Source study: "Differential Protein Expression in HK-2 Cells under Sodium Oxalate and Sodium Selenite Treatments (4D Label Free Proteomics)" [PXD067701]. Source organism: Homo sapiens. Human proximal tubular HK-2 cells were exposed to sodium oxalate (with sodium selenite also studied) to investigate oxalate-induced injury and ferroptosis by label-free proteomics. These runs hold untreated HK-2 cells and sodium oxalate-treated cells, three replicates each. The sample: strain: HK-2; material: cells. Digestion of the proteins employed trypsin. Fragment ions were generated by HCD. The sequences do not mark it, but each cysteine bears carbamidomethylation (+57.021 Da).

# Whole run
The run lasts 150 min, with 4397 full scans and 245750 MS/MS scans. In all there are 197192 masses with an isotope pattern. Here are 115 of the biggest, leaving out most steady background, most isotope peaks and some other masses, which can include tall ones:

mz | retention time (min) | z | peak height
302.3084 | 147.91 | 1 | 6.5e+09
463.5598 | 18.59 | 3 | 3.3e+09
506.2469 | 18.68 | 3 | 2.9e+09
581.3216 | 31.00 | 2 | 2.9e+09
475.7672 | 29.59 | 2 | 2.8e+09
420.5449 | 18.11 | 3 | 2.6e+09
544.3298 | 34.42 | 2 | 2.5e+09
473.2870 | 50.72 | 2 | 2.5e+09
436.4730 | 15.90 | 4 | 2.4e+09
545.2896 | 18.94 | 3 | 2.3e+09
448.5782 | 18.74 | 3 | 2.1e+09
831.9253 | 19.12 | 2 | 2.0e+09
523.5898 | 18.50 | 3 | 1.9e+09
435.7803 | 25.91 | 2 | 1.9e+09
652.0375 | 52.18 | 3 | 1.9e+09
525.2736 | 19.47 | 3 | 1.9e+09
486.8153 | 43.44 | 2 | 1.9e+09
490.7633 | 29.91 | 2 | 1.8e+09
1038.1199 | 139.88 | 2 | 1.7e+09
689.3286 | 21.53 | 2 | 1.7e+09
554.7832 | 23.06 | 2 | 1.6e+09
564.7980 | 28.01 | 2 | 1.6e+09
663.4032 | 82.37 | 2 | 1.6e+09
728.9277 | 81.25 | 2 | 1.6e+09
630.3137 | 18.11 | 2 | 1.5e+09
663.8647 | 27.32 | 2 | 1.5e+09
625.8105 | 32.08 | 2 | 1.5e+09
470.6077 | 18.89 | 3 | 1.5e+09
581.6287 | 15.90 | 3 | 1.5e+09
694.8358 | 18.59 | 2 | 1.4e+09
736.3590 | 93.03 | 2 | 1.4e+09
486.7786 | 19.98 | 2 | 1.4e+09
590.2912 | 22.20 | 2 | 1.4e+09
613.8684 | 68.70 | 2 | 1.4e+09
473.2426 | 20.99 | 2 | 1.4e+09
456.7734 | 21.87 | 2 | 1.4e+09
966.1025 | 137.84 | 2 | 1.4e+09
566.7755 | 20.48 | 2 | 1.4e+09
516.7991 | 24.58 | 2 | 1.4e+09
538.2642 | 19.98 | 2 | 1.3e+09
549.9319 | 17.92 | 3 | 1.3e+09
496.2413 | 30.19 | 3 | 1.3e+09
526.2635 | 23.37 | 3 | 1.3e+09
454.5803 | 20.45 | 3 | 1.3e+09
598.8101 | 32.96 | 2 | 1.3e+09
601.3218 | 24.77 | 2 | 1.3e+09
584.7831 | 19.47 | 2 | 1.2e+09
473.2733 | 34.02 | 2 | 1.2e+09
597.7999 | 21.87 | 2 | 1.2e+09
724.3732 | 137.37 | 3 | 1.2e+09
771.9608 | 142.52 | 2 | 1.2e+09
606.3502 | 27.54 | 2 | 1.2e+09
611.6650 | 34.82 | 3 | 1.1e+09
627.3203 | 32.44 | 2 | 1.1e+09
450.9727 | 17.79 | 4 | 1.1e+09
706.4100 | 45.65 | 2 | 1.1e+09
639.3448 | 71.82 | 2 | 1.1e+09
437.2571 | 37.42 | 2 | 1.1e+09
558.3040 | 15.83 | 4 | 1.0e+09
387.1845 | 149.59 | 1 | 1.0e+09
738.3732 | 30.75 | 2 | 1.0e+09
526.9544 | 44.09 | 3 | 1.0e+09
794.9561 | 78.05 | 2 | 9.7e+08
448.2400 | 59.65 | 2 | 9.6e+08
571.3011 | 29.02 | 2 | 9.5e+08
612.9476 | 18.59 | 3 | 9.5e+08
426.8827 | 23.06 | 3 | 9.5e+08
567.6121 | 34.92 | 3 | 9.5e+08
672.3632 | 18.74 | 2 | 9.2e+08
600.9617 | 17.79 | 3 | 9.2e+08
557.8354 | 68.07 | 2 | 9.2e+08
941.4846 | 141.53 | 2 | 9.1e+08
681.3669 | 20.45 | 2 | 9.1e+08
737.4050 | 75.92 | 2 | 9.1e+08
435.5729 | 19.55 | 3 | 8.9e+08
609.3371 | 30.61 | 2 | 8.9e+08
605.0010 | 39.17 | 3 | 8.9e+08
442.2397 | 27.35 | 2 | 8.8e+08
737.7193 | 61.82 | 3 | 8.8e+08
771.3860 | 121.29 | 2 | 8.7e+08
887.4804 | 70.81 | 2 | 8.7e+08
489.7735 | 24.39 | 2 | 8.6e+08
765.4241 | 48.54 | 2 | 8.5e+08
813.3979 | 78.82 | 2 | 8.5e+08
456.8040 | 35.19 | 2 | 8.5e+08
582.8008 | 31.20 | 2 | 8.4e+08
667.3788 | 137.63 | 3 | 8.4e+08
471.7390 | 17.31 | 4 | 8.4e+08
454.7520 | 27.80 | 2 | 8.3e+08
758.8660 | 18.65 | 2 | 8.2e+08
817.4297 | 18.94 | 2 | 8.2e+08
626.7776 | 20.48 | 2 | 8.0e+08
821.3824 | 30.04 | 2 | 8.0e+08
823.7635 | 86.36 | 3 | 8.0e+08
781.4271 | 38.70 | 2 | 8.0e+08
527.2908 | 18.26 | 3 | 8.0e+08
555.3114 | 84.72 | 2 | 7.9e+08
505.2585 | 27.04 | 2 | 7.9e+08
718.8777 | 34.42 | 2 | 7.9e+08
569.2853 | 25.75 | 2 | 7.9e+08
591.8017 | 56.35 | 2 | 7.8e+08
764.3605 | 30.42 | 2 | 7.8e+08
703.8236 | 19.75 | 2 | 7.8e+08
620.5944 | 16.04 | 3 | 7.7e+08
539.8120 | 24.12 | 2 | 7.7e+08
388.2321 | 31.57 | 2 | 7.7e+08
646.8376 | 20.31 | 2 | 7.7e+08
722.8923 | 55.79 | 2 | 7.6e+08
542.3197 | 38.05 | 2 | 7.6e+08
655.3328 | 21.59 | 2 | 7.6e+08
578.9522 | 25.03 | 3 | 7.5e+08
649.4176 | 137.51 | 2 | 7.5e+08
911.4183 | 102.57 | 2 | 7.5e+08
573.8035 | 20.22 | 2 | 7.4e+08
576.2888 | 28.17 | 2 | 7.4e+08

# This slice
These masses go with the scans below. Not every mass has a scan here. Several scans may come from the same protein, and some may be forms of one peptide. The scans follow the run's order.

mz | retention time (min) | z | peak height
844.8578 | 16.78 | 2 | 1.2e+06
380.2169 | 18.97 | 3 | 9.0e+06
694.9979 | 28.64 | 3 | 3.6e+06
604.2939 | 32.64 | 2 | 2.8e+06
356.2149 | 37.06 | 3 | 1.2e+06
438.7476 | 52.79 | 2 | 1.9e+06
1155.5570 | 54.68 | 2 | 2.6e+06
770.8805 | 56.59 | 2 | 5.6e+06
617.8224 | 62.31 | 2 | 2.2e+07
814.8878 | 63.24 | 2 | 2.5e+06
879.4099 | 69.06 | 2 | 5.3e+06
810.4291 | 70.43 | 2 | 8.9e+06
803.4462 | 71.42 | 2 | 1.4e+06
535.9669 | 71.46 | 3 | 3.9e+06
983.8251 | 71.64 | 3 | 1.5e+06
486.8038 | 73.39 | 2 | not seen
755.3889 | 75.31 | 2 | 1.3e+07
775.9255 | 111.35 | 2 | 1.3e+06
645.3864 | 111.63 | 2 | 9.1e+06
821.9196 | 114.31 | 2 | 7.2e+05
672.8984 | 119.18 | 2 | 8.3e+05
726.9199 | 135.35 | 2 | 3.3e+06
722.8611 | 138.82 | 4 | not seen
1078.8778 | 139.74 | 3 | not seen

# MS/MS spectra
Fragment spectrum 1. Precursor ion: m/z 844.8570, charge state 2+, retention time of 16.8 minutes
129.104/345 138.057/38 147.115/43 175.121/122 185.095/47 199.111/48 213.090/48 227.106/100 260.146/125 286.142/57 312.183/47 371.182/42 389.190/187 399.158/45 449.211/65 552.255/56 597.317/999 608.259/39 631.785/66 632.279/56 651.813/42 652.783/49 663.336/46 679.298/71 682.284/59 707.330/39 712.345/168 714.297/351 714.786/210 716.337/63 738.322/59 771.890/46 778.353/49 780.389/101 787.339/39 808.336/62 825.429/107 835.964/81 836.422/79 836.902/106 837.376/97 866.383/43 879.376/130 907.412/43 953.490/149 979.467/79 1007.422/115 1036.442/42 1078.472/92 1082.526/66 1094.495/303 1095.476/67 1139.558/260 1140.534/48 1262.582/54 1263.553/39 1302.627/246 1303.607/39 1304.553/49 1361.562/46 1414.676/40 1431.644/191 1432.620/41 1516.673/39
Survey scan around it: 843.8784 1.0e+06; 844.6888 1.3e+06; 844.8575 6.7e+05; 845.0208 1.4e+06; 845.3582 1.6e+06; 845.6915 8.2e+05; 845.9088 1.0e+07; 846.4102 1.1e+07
Best hit: DPDGPEAQAEACSGER
Assignment confidence: 0.90
Source protein: H/ACA ribonucleoprotein complex subunit 2 (NHP2, Q9NX24)
Peak annotations:
- y1, 175.12
- a2, 185.10
- b2, 213.09
- y5, 608.26
- y12(2+), 652.78
- y6, 679.30
- b7, 682.28
- y15(2+), 787.34
- y7, 808.34
- y8, 879.38
- y9, 1007.42
- y10, 1078.47
- y12, 1304.55
- y13, 1361.56

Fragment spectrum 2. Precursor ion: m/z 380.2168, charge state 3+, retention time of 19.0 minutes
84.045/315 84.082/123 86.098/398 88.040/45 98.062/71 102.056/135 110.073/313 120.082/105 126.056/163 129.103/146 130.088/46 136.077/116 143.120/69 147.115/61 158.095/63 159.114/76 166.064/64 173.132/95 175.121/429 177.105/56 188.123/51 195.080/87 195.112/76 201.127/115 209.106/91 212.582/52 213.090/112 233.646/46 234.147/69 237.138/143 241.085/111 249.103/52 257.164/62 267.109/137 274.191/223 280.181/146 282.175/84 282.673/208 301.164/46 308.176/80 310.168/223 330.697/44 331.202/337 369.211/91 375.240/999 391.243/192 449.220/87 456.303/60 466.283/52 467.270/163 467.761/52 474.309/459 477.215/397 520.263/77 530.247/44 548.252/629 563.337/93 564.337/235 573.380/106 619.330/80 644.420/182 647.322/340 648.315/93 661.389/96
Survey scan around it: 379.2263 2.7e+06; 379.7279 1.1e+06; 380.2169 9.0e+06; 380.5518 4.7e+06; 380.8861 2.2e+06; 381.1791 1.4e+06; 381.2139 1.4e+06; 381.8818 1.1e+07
Best hit: EEVHAVVTVR
Assignment confidence: 0.99
Source protein: AP-2 complex subunit sigma (AP2S1, P53680)
Peak annotations:
- immonium E-H2O, 84.05
- a1, 102.06
- immonium H, 110.07
- y1-NH3, 158.10
- internal VT-CO, 173.13
- y1, 175.12
- y3(2+), 188.12
- internal VT, 201.13
- internal HA, 209.11
- internal VH, 237.14
- b2-H2O, 241.09
- y2-NH3, 257.16
- y2, 274.19
- internal VHA, 308.18
- y3, 375.24
- y7(2+), 391.24
- y4-H2O, 456.30
- y4, 474.31
- b4-H2O, 477.22
- b5-H2O, 548.25
- y5, 573.38
- y6, 644.42
- b6-H2O, 647.32

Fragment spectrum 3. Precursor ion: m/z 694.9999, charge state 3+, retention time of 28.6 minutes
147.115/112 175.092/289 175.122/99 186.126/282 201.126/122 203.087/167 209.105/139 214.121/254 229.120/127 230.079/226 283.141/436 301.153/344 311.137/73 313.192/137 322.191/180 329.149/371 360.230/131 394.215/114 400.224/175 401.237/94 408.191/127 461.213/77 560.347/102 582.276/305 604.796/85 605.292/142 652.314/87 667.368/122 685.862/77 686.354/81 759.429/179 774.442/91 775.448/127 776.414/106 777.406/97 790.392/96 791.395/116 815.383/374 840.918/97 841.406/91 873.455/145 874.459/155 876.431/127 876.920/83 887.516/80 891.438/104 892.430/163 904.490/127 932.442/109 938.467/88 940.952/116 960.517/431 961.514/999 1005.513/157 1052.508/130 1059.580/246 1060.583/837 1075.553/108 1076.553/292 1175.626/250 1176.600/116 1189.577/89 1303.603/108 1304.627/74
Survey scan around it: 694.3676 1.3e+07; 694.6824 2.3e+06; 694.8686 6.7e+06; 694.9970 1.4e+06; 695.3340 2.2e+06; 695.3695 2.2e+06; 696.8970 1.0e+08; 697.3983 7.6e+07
Best hit: AMEATYINHNFSQQCLR
Assignment confidence: 0.90
Source protein: Eukaryotic translation initiation factor 3 subunit D (EIF3D, O15371)
Peak annotations:
- a2, 175.09
- y1, 175.12
- b2, 203.09
- y10(2+), 652.31
- y12(2+), 790.39
- y6, 791.40
- y13(2+), 840.92
- y14(2+), 876.43
- y15-NH3(2+), 932.44
- y7, 938.47
- y15(2+), 940.95
- y8, 1052.51
- y9, 1189.58
- y10, 1303.60

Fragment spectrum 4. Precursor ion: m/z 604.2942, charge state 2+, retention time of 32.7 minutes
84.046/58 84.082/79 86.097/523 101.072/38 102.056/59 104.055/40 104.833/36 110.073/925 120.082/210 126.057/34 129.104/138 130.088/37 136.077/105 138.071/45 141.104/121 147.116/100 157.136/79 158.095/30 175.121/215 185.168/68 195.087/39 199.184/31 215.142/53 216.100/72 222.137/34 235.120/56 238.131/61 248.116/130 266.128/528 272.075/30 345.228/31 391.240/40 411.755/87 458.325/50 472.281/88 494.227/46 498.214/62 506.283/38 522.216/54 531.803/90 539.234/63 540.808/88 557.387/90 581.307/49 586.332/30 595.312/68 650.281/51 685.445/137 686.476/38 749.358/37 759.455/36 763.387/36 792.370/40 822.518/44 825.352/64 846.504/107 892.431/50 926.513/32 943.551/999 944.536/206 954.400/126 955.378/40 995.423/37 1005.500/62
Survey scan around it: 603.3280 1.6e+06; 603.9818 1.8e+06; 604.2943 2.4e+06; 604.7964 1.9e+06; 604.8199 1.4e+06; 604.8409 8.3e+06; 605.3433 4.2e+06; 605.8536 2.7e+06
Best hit: DSLEDLQMTR
Assignment confidence: 0.40
Runners-up: something else [0.60]
Source protein: Polyamine-transporting ATPase 13A3 (ATP13A3, Q9H7F0), if the peptide is right
Peak annotations:
- immonium E-H2O, 84.05
- immonium L/I, 86.10
- immonium Q, 101.07
- immonium E, 102.06
- immonium M, 104.06
- y1-NH3, 158.10
- y1, 175.12
- y6, 763.39
- y7, 892.43
- y8, 1005.50

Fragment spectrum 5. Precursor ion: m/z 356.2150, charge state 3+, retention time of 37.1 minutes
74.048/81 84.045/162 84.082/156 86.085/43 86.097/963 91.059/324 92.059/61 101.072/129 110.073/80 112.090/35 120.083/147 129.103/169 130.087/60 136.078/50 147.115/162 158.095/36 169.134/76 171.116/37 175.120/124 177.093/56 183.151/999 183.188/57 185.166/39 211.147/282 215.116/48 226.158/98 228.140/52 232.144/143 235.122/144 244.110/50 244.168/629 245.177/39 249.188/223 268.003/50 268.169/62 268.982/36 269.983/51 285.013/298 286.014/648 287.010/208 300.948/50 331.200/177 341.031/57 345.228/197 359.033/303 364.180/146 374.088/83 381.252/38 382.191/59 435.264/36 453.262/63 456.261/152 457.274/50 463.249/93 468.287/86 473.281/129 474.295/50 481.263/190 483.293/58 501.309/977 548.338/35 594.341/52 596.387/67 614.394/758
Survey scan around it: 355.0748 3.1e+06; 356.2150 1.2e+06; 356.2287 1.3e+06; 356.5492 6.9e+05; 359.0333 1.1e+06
Best hit: HPFVIQLGR
Assignment confidence: 0.99
Source protein: Exportin-1 (XPO1, O14980)
Peak annotations:
- immonium Q-NH3, 84.05
- immonium L/I, 86.10
- immonium Q, 101.07
- immonium H, 110.07
- immonium R-NH3, 112.09
- immonium F, 120.08
- y1-NH3, 158.10
- y1, 175.12
- y2-NH3, 215.12
- y2, 232.14
- b2, 235.12
- y3, 345.23
- b3-H2O, 364.18
- b3, 382.19
- y4-NH3, 456.26
- b4-H2O, 463.25
- y4, 473.28
- b4, 481.26
- b5, 594.34

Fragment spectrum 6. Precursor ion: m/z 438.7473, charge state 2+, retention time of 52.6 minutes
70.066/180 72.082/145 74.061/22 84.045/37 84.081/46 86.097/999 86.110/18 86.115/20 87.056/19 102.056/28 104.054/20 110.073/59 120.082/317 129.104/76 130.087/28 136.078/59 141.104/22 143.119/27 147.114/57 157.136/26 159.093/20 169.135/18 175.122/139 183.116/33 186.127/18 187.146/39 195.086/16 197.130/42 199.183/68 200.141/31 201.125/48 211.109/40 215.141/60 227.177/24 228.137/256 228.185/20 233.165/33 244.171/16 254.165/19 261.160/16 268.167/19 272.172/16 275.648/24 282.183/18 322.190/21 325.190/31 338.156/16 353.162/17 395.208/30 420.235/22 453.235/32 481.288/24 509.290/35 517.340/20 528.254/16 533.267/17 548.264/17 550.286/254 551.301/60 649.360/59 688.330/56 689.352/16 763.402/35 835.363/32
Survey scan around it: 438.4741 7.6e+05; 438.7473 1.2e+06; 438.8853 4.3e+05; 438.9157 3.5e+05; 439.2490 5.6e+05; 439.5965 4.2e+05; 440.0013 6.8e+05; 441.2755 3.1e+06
Best hit: LNVPMFR
Assignment confidence: 0.99
Source protein: Exportin-1 (XPO1, O14980)
Peak annotations:
- immonium P, 70.07
- immonium V, 72.08
- immonium L/I, 86.10
- immonium N, 87.06
- immonium M, 104.05
- immonium F, 120.08
- internal VP-CO, 169.14
- y1, 175.12
- internal VP, 197.13
- a2, 200.14
- b2-NH3, 211.11
- b2, 228.14
- y4(2+), 275.65
- y2, 322.19
- y3, 453.24
- y4-NH3, 533.27
- y4, 550.29
- y5, 649.36
- y6, 763.40

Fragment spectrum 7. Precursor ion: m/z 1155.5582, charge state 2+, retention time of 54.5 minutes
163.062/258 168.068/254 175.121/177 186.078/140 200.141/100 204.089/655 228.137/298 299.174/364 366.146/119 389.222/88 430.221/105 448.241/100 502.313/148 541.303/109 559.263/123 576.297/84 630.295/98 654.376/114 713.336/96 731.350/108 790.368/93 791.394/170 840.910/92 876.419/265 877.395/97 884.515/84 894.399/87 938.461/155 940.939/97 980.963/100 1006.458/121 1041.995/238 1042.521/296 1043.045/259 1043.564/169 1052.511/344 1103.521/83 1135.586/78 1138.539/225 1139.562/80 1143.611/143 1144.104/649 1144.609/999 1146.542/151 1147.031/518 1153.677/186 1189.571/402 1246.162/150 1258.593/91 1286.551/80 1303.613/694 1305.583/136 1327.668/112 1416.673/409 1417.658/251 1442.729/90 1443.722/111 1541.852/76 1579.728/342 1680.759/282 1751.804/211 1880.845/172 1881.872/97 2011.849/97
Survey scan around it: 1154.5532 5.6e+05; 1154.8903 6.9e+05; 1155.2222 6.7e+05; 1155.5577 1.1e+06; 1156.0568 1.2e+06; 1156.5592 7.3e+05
Relative to scan 3, this peptide measures about 227.12 Da heavier. Shared peaks include scan 3's y6, y7, y8, y9, y10, y13(2+), y14(2+) and y15(2+). Moved by the same mass: scan 3's b2 to 430.22 (b4 here).
Best hit: NLAMEATYINHNFSQQCLR
Assignment confidence: 0.99
Source protein: Eukaryotic translation initiation factor 3 subunit D (EIF3D, O15371)
Peak annotations:
- y1, 175.12
- a2, 200.14
- b2, 228.14
- b3, 299.17
- b4, 430.22
- y3, 448.24
- b5, 559.26
- y4, 576.30
- b6, 630.30
- b7-H2O, 713.34
- b7, 731.35
- y12(2+), 790.37
- y6, 791.39
- y13(2+), 840.91
- y14(2+), 876.42
- b8-NH3, 877.40
- b8, 894.40
- y7, 938.46
- y15(2+), 940.94
- y16(2+), 1006.46
- y17(2+), 1042.00
- y8, 1052.51
- b10-H2O, 1103.52
- precursor-H2O(2+), 1146.54
- precursor-NH3(2+), 1147.03
- y9, 1189.57
- b11, 1258.59
- y10-NH3, 1286.55
- y10, 1303.61
- y11, 1416.67
- y12, 1579.73
- y13, 1680.76
- y14, 1751.80
- y15, 1880.85

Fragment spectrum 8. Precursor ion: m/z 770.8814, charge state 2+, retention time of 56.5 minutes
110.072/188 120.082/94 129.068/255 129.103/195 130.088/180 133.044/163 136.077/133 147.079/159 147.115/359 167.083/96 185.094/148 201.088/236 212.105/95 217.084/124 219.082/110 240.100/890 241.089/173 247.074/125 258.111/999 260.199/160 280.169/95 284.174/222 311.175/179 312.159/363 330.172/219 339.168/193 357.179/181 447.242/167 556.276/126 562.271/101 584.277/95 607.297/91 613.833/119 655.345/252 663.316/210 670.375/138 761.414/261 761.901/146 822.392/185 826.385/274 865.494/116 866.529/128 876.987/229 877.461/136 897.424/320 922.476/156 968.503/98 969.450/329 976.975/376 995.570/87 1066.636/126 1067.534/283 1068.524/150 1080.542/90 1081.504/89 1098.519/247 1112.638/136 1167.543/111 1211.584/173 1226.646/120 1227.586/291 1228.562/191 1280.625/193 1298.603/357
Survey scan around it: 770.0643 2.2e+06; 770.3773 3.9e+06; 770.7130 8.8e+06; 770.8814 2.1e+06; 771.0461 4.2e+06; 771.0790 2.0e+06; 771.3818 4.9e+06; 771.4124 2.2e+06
Best hit: DTILEFSQNMNTK
Assignment confidence: 0.99
Source protein: Exportin-1 (XPO1, O14980)
Peak annotations:
- immonium F, 120.08
- y1-H2O, 129.10
- y1-NH3, 130.09
- y1, 147.12
- b2, 217.08
- b3-H2O, 312.16
- b3, 330.17
- y5, 607.30
- y7, 822.39
- y8, 969.45
- y9, 1098.52
- y10, 1211.58

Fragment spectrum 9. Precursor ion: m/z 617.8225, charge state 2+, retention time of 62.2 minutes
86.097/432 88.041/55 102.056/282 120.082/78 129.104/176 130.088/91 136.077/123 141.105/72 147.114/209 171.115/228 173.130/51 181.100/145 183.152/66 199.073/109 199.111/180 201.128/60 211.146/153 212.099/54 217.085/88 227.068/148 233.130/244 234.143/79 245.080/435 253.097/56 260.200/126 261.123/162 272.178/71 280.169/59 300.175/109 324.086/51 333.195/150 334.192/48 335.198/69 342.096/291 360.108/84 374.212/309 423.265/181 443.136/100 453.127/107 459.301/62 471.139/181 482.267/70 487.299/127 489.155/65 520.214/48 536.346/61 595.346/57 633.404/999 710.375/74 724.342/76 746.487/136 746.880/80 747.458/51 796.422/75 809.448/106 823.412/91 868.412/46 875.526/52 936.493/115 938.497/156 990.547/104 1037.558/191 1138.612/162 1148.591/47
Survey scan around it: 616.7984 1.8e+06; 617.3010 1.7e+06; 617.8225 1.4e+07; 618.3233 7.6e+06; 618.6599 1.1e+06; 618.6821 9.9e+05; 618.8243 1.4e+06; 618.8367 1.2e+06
Best hit: EDDEIPLYLK
Assignment confidence: 0.99
Source protein: Cytochrome c oxidase subunit 7A2, mitochondrial (COX7A2, P14406)
Peak annotations:
- immonium L/I, 86.10
- immonium D, 88.04
- a1, 102.06
- y1-H2O, 129.10
- y1-NH3, 130.09
- immonium Y, 136.08
- y1, 147.11
- internal IP-CO, 183.15
- internal IP, 211.15
- a2, 217.09
- b2-H2O, 227.07
- b2, 245.08
- y2, 260.20
- b3-H2O, 342.10
- b3, 360.11
- internal PLY, 374.21
- y3, 423.27
- b4-H2O, 471.14
- internal IPLY, 487.30
- b4, 489.16
- y4, 536.35
- y5, 633.40
- y6, 746.49
- y7, 875.53
- y8, 990.55

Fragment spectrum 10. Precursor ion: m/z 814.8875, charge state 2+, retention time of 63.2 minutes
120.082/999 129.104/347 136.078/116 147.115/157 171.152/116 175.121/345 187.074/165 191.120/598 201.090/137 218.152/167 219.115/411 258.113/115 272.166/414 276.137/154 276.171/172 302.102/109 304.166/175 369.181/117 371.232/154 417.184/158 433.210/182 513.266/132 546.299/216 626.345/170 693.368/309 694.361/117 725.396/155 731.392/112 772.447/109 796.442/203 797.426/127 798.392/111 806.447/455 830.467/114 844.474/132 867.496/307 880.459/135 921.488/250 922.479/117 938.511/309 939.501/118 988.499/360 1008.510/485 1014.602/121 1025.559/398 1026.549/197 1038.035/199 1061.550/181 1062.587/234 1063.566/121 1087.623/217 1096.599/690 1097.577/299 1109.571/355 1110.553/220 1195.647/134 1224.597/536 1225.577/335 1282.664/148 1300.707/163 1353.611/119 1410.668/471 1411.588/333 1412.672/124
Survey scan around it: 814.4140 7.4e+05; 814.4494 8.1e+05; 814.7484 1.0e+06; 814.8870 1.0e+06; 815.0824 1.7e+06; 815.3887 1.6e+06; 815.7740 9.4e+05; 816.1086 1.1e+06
Best hit: FAGEDTSDLFLEER
Assignment confidence: 0.99
Source protein: Exportin-1 (XPO1, O14980)
Peak annotations:
- immonium F, 120.08
- y1, 175.12
- a2, 191.12
- b2, 219.12
- internal AGE, 258.11
- b3, 276.14
- internal GED, 302.10
- y2, 304.17
- y3, 433.21
- y4, 546.30
- y5, 693.37
- y6, 806.45
- y7, 921.49
- y8, 1008.51
- y9, 1109.57
- y10, 1224.60
- y12, 1410.67

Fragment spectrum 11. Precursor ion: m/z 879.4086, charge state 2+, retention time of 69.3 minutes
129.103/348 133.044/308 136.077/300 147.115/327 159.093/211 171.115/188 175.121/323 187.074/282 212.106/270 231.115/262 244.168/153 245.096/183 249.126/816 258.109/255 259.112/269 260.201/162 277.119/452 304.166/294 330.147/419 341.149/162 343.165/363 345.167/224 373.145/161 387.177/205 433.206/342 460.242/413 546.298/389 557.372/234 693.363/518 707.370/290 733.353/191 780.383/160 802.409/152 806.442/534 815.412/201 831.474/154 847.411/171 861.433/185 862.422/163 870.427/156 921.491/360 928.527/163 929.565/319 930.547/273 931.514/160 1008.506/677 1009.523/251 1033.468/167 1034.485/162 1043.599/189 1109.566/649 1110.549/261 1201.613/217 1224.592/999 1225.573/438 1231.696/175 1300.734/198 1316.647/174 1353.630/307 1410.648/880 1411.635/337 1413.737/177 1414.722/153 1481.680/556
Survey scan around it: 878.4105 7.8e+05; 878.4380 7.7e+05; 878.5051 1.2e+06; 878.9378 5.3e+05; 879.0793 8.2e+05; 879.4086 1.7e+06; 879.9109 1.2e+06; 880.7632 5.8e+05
Relative to scan 10, this peptide measures about 129.04 Da heavier. Shared peaks include that scan's y4, y5, y6, y7, y8, y9, y10 and y12.
Best hit: EFAGEDTSDLFLEER
Assignment confidence: 0.99
Source protein: Exportin-1 (XPO1, O14980)
Peak annotations:
- y1, 175.12
- internal GE, 187.07
- a2, 249.13
- internal AGE, 258.11
- b2-H2O, 259.11
- b2, 277.12
- y2, 304.17
- b3-H2O, 330.15
- b4-H2O, 387.18
- y3, 433.21
- y4, 546.30
- y5, 693.36
- y6, 806.44
- y7, 921.49
- y8, 1008.51
- y9, 1109.57
- y10, 1224.59
- y11, 1353.63
- y12, 1410.65
- y13, 1481.68

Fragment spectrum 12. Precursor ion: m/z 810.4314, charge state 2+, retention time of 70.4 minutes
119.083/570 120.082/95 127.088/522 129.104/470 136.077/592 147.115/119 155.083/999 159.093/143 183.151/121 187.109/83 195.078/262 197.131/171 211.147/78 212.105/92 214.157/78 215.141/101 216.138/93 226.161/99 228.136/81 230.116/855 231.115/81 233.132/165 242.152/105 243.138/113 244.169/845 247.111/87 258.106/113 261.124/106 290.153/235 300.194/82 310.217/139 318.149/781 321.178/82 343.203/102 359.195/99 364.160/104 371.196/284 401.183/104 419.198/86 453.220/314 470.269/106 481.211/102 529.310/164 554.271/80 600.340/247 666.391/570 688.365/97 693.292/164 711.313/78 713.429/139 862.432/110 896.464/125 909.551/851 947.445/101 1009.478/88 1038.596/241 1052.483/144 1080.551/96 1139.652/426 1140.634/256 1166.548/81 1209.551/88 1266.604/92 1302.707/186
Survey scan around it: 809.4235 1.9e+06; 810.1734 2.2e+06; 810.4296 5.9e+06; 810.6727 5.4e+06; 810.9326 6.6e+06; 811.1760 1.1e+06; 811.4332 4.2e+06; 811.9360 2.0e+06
Best hit: GPYYTEPVIAGLDPK
Assignment confidence: 0.99
Source protein: Proteasome subunit beta type-3 (PSMB3, P49720)
Peak annotations:
- a2, 127.09
- y1-H2O, 129.10
- immonium Y, 136.08
- y1, 147.12
- b2, 155.08
- internal PV, 197.13
- internal PY-CO, 233.13
- internal IAG, 242.15
- y2, 244.17
- internal PY, 261.12
- a3, 290.15
- internal PVI, 310.22
- b3, 318.15
- y3, 359.20
- a4, 453.22
- b4, 481.21
- y5, 529.31
- y6, 600.34
- b6-H2O, 693.29
- b6, 711.31
- y7, 713.43
- y9, 909.55
- y10, 1038.60
- y11, 1139.65
- y12, 1302.71

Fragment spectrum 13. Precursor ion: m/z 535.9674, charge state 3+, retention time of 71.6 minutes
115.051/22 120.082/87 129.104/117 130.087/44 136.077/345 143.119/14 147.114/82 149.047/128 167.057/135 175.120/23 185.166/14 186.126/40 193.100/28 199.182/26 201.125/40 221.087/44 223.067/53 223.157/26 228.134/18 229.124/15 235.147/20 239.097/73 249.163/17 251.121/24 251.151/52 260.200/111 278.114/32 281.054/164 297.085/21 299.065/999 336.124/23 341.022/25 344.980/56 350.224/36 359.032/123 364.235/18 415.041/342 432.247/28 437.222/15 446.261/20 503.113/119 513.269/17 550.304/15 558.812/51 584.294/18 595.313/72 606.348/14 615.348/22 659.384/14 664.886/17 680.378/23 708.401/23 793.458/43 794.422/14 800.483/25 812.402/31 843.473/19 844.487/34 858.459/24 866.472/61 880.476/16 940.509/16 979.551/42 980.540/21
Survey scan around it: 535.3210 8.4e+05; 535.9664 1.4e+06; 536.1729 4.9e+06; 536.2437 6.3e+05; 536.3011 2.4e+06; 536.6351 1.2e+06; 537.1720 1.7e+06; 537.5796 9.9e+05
Best hit: GGYVLHIGTIYGDLK
Assignment confidence: 0.99
Source protein: Alanine--tRNA ligase, cytoplasmic (AARS1, P49588)
Peak annotations:
- b2, 115.05
- y1-H2O, 129.10
- y1-NH3, 130.09
- immonium Y, 136.08
- y1, 147.11
- y2, 260.20
- b3, 278.11
- internal YGD, 336.12
- internal VLH, 350.22
- internal LHI, 364.24
- y4, 432.25
- y10-NH3(2+), 550.30
- y10(2+), 558.81
- y5, 595.31
- y11-H2O(2+), 606.35
- y11(2+), 615.35
- y12(2+), 664.89
- y6, 708.40
- y8, 866.47
- b9-H2O, 880.48
- y9, 979.55

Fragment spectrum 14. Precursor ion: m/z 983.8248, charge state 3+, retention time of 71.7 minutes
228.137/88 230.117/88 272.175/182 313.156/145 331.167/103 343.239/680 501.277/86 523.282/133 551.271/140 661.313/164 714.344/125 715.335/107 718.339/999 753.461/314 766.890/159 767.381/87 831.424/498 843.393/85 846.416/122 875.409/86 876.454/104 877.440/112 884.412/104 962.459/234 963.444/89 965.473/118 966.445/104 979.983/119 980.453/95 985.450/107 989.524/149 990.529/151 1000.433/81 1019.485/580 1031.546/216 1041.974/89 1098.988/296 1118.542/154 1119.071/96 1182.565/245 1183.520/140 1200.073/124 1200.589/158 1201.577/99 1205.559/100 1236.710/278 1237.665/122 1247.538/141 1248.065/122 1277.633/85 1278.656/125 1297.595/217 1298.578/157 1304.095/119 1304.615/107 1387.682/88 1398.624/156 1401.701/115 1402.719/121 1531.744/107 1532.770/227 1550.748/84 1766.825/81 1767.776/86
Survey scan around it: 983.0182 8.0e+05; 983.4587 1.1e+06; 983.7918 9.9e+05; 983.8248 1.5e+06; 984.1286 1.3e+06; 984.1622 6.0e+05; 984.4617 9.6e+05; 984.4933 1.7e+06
Best hit: INWHYADSLTQCSHPSAIDPEAIPVK
Assignment confidence: 0.90
Source protein: Polyamine-transporting ATPase 13A3 (ATP13A3, Q9H7F0)
Peak annotations:
- b2, 228.14
- y3, 343.24
- b4, 551.27
- b5, 714.34
- y7, 753.46
- b19(2+), 1098.99
- y21(2+), 1118.54
- y22(2+), 1200.07
- b10, 1201.58
- b22(2+), 1247.54
- b23(2+), 1304.10

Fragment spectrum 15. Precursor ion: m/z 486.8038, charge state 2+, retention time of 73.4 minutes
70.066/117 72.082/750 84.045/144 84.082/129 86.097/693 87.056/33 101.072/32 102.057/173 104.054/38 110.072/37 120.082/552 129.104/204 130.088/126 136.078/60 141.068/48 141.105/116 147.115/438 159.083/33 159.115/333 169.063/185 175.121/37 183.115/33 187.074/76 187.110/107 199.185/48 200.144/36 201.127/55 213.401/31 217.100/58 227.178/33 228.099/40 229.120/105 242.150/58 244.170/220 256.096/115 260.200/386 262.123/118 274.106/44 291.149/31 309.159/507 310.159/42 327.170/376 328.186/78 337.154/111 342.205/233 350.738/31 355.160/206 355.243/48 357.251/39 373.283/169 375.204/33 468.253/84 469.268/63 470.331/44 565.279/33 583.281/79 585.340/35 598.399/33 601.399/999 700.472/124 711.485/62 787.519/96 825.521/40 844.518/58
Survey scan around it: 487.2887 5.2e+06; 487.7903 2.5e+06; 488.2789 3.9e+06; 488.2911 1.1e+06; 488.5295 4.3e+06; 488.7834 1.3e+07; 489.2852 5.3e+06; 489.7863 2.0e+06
Best hit: FNLQILPK
Assignment confidence: 0.99
Source protein: Eukaryotic translation initiation factor 3 subunit D (EIF3D, O15371)
Peak annotations:
- immonium P, 70.07
- immonium Q-NH3, 84.05
- immonium K-NH3, 84.08
- immonium L/I, 86.10
- immonium N, 87.06
- immonium Q, 101.07
- immonium F, 120.08
- y1-H2O, 129.10
- y1-NH3, 130.09
- y1, 147.12
- y2, 244.17
- b2, 262.12
- y3, 357.25
- b3, 375.20
- y4, 470.33
- y5, 598.40
- y6, 711.49
- y7, 825.52

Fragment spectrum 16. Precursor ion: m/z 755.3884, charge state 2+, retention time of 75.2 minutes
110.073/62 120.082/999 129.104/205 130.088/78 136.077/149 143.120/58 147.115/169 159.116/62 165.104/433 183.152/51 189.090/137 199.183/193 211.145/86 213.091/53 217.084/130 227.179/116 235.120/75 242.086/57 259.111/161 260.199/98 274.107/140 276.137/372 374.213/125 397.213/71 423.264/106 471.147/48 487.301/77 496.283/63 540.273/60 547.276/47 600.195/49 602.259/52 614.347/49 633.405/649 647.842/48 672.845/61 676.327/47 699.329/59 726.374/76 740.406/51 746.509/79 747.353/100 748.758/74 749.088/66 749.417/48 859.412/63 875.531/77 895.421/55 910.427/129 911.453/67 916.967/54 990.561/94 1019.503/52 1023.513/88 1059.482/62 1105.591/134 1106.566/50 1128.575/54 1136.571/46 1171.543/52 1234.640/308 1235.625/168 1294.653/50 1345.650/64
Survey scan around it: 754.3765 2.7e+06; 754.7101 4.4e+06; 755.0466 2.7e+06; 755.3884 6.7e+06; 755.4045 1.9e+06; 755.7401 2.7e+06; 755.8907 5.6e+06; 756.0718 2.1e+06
Relative to scan 9, the neutral mass is about 275.13 Da heavier. Shared peaks include scan 9's y1, y2, y3, y5, y7 and y8.
Best hit: FQEDDEIPLYLK
Assignment confidence: 0.99
Source protein: Cytochrome c oxidase subunit 7A2, mitochondrial (COX7A2, P14406)
Peak annotations:
- immonium F, 120.08
- y1-H2O, 129.10
- y1-NH3, 130.09
- immonium Y, 136.08
- y1, 147.12
- internal IP-CO, 183.15
- internal IP, 211.15
- b2-NH3, 259.11
- y2, 260.20
- b2, 276.14
- internal PLY, 374.21
- y3, 423.26
- y5, 633.41
- y11-H2O(2+), 672.85
- y7, 875.53
- y8, 990.56
- y9, 1105.59
- y10, 1234.64
- b11-H2O, 1345.65

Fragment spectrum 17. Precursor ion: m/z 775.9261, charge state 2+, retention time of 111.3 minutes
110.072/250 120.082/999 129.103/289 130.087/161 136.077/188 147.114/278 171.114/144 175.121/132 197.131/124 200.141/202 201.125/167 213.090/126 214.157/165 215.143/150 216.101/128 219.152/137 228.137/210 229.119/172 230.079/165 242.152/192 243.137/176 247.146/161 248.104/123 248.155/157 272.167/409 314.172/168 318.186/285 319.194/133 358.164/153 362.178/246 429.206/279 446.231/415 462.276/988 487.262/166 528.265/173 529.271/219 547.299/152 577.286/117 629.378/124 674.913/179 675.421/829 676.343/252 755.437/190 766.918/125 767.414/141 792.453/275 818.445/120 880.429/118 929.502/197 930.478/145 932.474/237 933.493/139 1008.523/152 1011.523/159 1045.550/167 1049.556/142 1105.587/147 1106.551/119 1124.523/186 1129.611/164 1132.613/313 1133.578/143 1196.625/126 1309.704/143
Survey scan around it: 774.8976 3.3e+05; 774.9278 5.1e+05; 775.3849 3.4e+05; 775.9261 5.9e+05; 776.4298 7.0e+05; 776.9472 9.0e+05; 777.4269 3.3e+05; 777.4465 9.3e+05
Best hit: TGLFSLNQDIPAFK
Assignment confidence: 0.90
Source protein: Exportin-1 (XPO1, O14980)
Peak annotations:
- immonium F, 120.08
- y1-H2O, 129.10
- y1-NH3, 130.09
- y1, 147.11
- b3, 272.17
- internal GLF, 318.19
- y4, 462.28
- precursor-H2O(2+), 766.92
- precursor-NH3(2+), 767.41
- y7, 818.45
- y8, 932.47
- y9, 1045.55
- y10, 1132.61

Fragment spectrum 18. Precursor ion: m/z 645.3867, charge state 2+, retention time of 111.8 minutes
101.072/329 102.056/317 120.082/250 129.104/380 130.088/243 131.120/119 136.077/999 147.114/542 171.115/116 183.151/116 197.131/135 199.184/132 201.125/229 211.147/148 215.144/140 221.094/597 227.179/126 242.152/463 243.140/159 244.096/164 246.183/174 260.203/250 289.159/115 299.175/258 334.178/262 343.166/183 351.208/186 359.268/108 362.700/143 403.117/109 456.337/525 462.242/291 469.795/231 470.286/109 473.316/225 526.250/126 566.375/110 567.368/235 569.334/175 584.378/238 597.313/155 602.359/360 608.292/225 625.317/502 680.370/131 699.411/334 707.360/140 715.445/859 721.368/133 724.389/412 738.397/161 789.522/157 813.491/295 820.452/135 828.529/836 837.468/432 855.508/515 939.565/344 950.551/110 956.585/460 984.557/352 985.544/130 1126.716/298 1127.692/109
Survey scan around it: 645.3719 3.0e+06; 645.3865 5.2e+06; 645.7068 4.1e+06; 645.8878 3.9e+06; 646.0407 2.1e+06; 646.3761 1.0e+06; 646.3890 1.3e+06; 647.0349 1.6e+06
Best hit: YGLQILENVIK
Assignment confidence: 0.99
Source protein: Exportin-1 (XPO1, O14980)
Peak annotations:
- immonium Q, 101.07
- immonium E, 102.06
- y1-H2O, 129.10
- y1-NH3, 130.09
- immonium Y, 136.08
- y1, 147.11
- b2, 221.09
- y2, 260.20
- internal GLQ, 299.18
- b3, 334.18
- internal ENV, 343.17
- y3, 359.27
- b4, 462.24
- y8-H2O(2+), 469.80
- y8-NH3(2+), 470.29
- y4, 473.32
- y5, 602.36
- y6, 715.45
- y7, 828.53
- y8-NH3, 939.57
- y8, 956.59
- y10, 1126.72

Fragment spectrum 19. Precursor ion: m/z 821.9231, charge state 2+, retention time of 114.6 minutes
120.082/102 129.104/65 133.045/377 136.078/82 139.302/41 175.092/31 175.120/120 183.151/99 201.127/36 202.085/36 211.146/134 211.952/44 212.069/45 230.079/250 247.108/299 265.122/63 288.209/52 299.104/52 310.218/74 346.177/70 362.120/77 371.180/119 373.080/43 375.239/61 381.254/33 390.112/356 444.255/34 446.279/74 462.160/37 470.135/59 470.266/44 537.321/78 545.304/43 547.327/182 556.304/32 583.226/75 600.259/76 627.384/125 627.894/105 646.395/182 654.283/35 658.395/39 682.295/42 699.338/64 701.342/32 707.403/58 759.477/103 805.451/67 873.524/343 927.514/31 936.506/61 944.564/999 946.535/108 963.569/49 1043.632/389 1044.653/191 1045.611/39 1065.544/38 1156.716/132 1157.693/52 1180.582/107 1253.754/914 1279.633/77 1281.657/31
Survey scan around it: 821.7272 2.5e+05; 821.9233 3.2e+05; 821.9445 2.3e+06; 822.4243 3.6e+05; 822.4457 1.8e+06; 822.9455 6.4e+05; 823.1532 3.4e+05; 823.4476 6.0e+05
Best hit: YTVVDEMFLAGEIR
Assignment confidence: 0.90
Source protein: AP-2 complex subunit sigma (AP2S1, P53680)
Peak annotations:
- immonium F, 120.08
- immonium Y, 136.08
- y1, 175.12
- b2-H2O, 247.11
- b2, 265.12
- y2, 288.21
- b3-H2O, 346.18
- y5, 545.30
- y6, 658.40
- y7, 805.45
- y8, 936.51
- y9, 1065.54
- y10, 1180.58
- y11, 1279.63

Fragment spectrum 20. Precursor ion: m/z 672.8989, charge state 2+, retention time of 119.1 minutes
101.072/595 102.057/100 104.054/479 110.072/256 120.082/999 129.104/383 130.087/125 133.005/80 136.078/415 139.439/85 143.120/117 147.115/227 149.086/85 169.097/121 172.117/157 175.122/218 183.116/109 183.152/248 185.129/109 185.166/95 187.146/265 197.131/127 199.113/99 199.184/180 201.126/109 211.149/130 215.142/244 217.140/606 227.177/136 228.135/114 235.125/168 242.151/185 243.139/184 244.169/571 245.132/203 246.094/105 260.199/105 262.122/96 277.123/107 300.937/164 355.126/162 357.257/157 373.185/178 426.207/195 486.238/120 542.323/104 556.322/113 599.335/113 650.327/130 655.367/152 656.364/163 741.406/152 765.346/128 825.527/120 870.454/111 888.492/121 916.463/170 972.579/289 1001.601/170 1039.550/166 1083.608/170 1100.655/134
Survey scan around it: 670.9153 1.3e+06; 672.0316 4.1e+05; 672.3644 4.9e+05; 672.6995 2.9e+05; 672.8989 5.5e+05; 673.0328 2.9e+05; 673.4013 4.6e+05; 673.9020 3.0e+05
Relative to scan 15, this peptide measures about 372.19 Da heavier. Shared peaks include scan 15's y1, y2, y3 and y7.
Best hit: MLQFNLQILPK
Assignment confidence: 0.99
Source protein: Eukaryotic translation initiation factor 3 subunit D (EIF3D, O15371)
Peak annotations:
- immonium Q, 101.07
- immonium M, 104.05
- immonium F, 120.08
- y1-H2O, 129.10
- y1-NH3, 130.09
- y1, 147.12
- a2, 217.14
- y2, 244.17
- b2, 245.13
- y3, 357.26
- b3, 373.19
- y9-NH3(2+), 542.32
- y7, 825.53
- y8, 972.58
- b9-H2O, 1083.61
- y9, 1100.66

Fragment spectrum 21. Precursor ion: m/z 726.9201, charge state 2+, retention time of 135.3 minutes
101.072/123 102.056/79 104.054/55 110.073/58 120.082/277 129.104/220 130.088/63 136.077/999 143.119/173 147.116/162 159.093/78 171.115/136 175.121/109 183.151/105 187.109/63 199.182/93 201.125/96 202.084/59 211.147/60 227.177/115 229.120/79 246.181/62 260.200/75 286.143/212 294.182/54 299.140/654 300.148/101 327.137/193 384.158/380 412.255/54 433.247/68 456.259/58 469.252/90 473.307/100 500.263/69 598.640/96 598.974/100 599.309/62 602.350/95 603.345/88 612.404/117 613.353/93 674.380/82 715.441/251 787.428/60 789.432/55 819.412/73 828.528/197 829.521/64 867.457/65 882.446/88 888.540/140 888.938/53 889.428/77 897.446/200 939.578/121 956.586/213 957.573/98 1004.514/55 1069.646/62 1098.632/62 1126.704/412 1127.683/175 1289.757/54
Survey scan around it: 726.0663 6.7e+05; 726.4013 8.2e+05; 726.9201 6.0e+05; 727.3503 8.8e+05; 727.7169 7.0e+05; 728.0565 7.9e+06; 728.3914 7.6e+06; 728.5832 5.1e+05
Compared with scan 18, this peptide measures about 163.07 Da heavier. Shared peaks include that scan's y1, y2, y4, y5, y6, y7, y8 and y10. Moved by the same mass: that scan's b2 to 384.16 (b3 here).
Best hit: YYGLQILENVIK
Assignment confidence: 0.99
Source protein: Exportin-1 (XPO1, O14980)
Peak annotations:
- immonium Q, 101.07
- immonium E, 102.06
- y1-H2O, 129.10
- y1-NH3, 130.09
- immonium Y, 136.08
- internal GL-CO, 143.12
- y1, 147.12
- internal GL, 171.12
- internal IL-CO, 199.18
- internal IL, 227.18
- y2, 260.20
- a2, 299.14
- b2, 327.14
- b3, 384.16
- y4, 473.31
- y5, 602.35
- y6, 715.44
- y7, 828.53
- y8, 956.59
- y10, 1126.70
- y11, 1289.76

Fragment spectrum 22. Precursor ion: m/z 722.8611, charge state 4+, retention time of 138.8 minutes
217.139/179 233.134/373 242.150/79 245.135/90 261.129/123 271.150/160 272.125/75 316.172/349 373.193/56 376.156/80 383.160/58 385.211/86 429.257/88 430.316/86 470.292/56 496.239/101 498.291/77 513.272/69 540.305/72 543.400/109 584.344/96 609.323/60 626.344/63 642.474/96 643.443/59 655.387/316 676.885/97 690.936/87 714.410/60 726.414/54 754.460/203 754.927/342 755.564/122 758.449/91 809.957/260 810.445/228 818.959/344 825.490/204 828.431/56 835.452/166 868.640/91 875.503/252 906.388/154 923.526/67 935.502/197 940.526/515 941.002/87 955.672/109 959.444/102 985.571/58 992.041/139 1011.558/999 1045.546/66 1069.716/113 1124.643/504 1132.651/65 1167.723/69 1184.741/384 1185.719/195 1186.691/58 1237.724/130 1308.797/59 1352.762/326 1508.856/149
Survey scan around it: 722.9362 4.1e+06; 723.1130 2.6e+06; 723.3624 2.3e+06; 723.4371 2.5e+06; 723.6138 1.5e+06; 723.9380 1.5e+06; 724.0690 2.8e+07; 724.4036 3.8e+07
Best hit: GIMVLAGDTLPIEVYCHLPVMCEDR
Assignment confidence: 0.60
Runners-up: something else [0.40]
Source protein: H/ACA ribonucleoprotein complex subunit 2 (NHP2, Q9NX24), if the peptide is right
Peak annotations:
- y7, 906.39
- y15(2+), 959.44

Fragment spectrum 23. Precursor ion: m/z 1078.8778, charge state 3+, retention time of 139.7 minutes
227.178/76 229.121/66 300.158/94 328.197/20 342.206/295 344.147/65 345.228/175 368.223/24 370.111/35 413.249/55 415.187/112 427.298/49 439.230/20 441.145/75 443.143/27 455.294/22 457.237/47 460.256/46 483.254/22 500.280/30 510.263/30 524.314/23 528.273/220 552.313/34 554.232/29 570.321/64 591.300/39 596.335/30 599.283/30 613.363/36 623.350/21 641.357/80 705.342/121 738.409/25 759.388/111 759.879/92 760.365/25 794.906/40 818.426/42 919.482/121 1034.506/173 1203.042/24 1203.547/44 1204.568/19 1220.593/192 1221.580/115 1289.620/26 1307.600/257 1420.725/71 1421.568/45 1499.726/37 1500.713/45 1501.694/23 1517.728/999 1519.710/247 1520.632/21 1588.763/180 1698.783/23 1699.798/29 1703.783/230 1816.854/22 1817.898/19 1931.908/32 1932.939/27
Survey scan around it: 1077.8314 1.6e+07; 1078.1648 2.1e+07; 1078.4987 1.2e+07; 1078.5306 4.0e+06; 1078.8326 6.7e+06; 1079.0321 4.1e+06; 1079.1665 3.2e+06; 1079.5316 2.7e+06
Best hit: unidentified

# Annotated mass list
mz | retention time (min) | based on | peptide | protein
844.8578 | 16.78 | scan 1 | DPDGPEAQAEACSGER | NHP2
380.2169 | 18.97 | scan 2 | EEVHAVVTVR | AP2S1
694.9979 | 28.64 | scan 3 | AMEATYINHNFSQQCLR | EIF3D
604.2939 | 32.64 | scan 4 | DSLEDLQMTR (only a guess) | ATP13A3, if the peptide is right
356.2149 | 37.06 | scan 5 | HPFVIQLGR | XPO1
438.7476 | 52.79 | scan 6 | LNVPMFR | XPO1
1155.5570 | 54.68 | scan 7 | NLAMEATYINHNFSQQCLR | EIF3D
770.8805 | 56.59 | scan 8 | DTILEFSQNMNTK | XPO1
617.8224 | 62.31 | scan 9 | EDDEIPLYLK | COX7A2
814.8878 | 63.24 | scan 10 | FAGEDTSDLFLEER | XPO1
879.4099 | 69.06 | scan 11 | EFAGEDTSDLFLEER | XPO1
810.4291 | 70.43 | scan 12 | GPYYTEPVIAGLDPK | PSMB3
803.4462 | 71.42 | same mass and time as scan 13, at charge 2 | GGYVLHIGTIYGDLK | AARS1
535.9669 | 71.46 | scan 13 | GGYVLHIGTIYGDLK | AARS1
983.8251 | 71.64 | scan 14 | INWHYADSLTQCSHPSAIDPEAIPVK | ATP13A3
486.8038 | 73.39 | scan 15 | FNLQILPK | EIF3D
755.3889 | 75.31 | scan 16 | FQEDDEIPLYLK | COX7A2
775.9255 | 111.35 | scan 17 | TGLFSLNQDIPAFK | XPO1
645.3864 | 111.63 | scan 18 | YGLQILENVIK | XPO1
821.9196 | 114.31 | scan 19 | YTVVDEMFLAGEIR | AP2S1
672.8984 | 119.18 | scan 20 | MLQFNLQILPK | EIF3D
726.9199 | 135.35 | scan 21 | YYGLQILENVIK | XPO1
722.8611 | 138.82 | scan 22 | GIMVLAGDTLPIEVYCHLPVMCEDR (uncertain) | NHP2, if the peptide is right
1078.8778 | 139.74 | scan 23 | unknown | -

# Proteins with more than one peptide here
- Scans 2 and 19: 2 peptides of AP-2 complex subunit sigma (AP2S1, P53680). These scans cover residues 33-42 and 111-124 of its 142 residues.
- Scans 3, 7, 15 and 20: 4 peptides of Eukaryotic translation initiation factor 3 subunit D (EIF3D, O15371). These scans cover residues 114-124 and 311-329 of its 548 residues.
- Scans 5, 6, 8, 10, 11, 17, 18 and 21: 8 peptides of Exportin-1 (XPO1, O14980). These scans cover residues 64-88, 255-261, 704-712, 999-1012 and 1024-1038 of its 1071 residues.
- Scans 9 and 16: 2 peptides of Cytochrome c oxidase subunit 7A2, mitochondrial (COX7A2, P14406). These scans cover residues 35-46 of its 83 residues.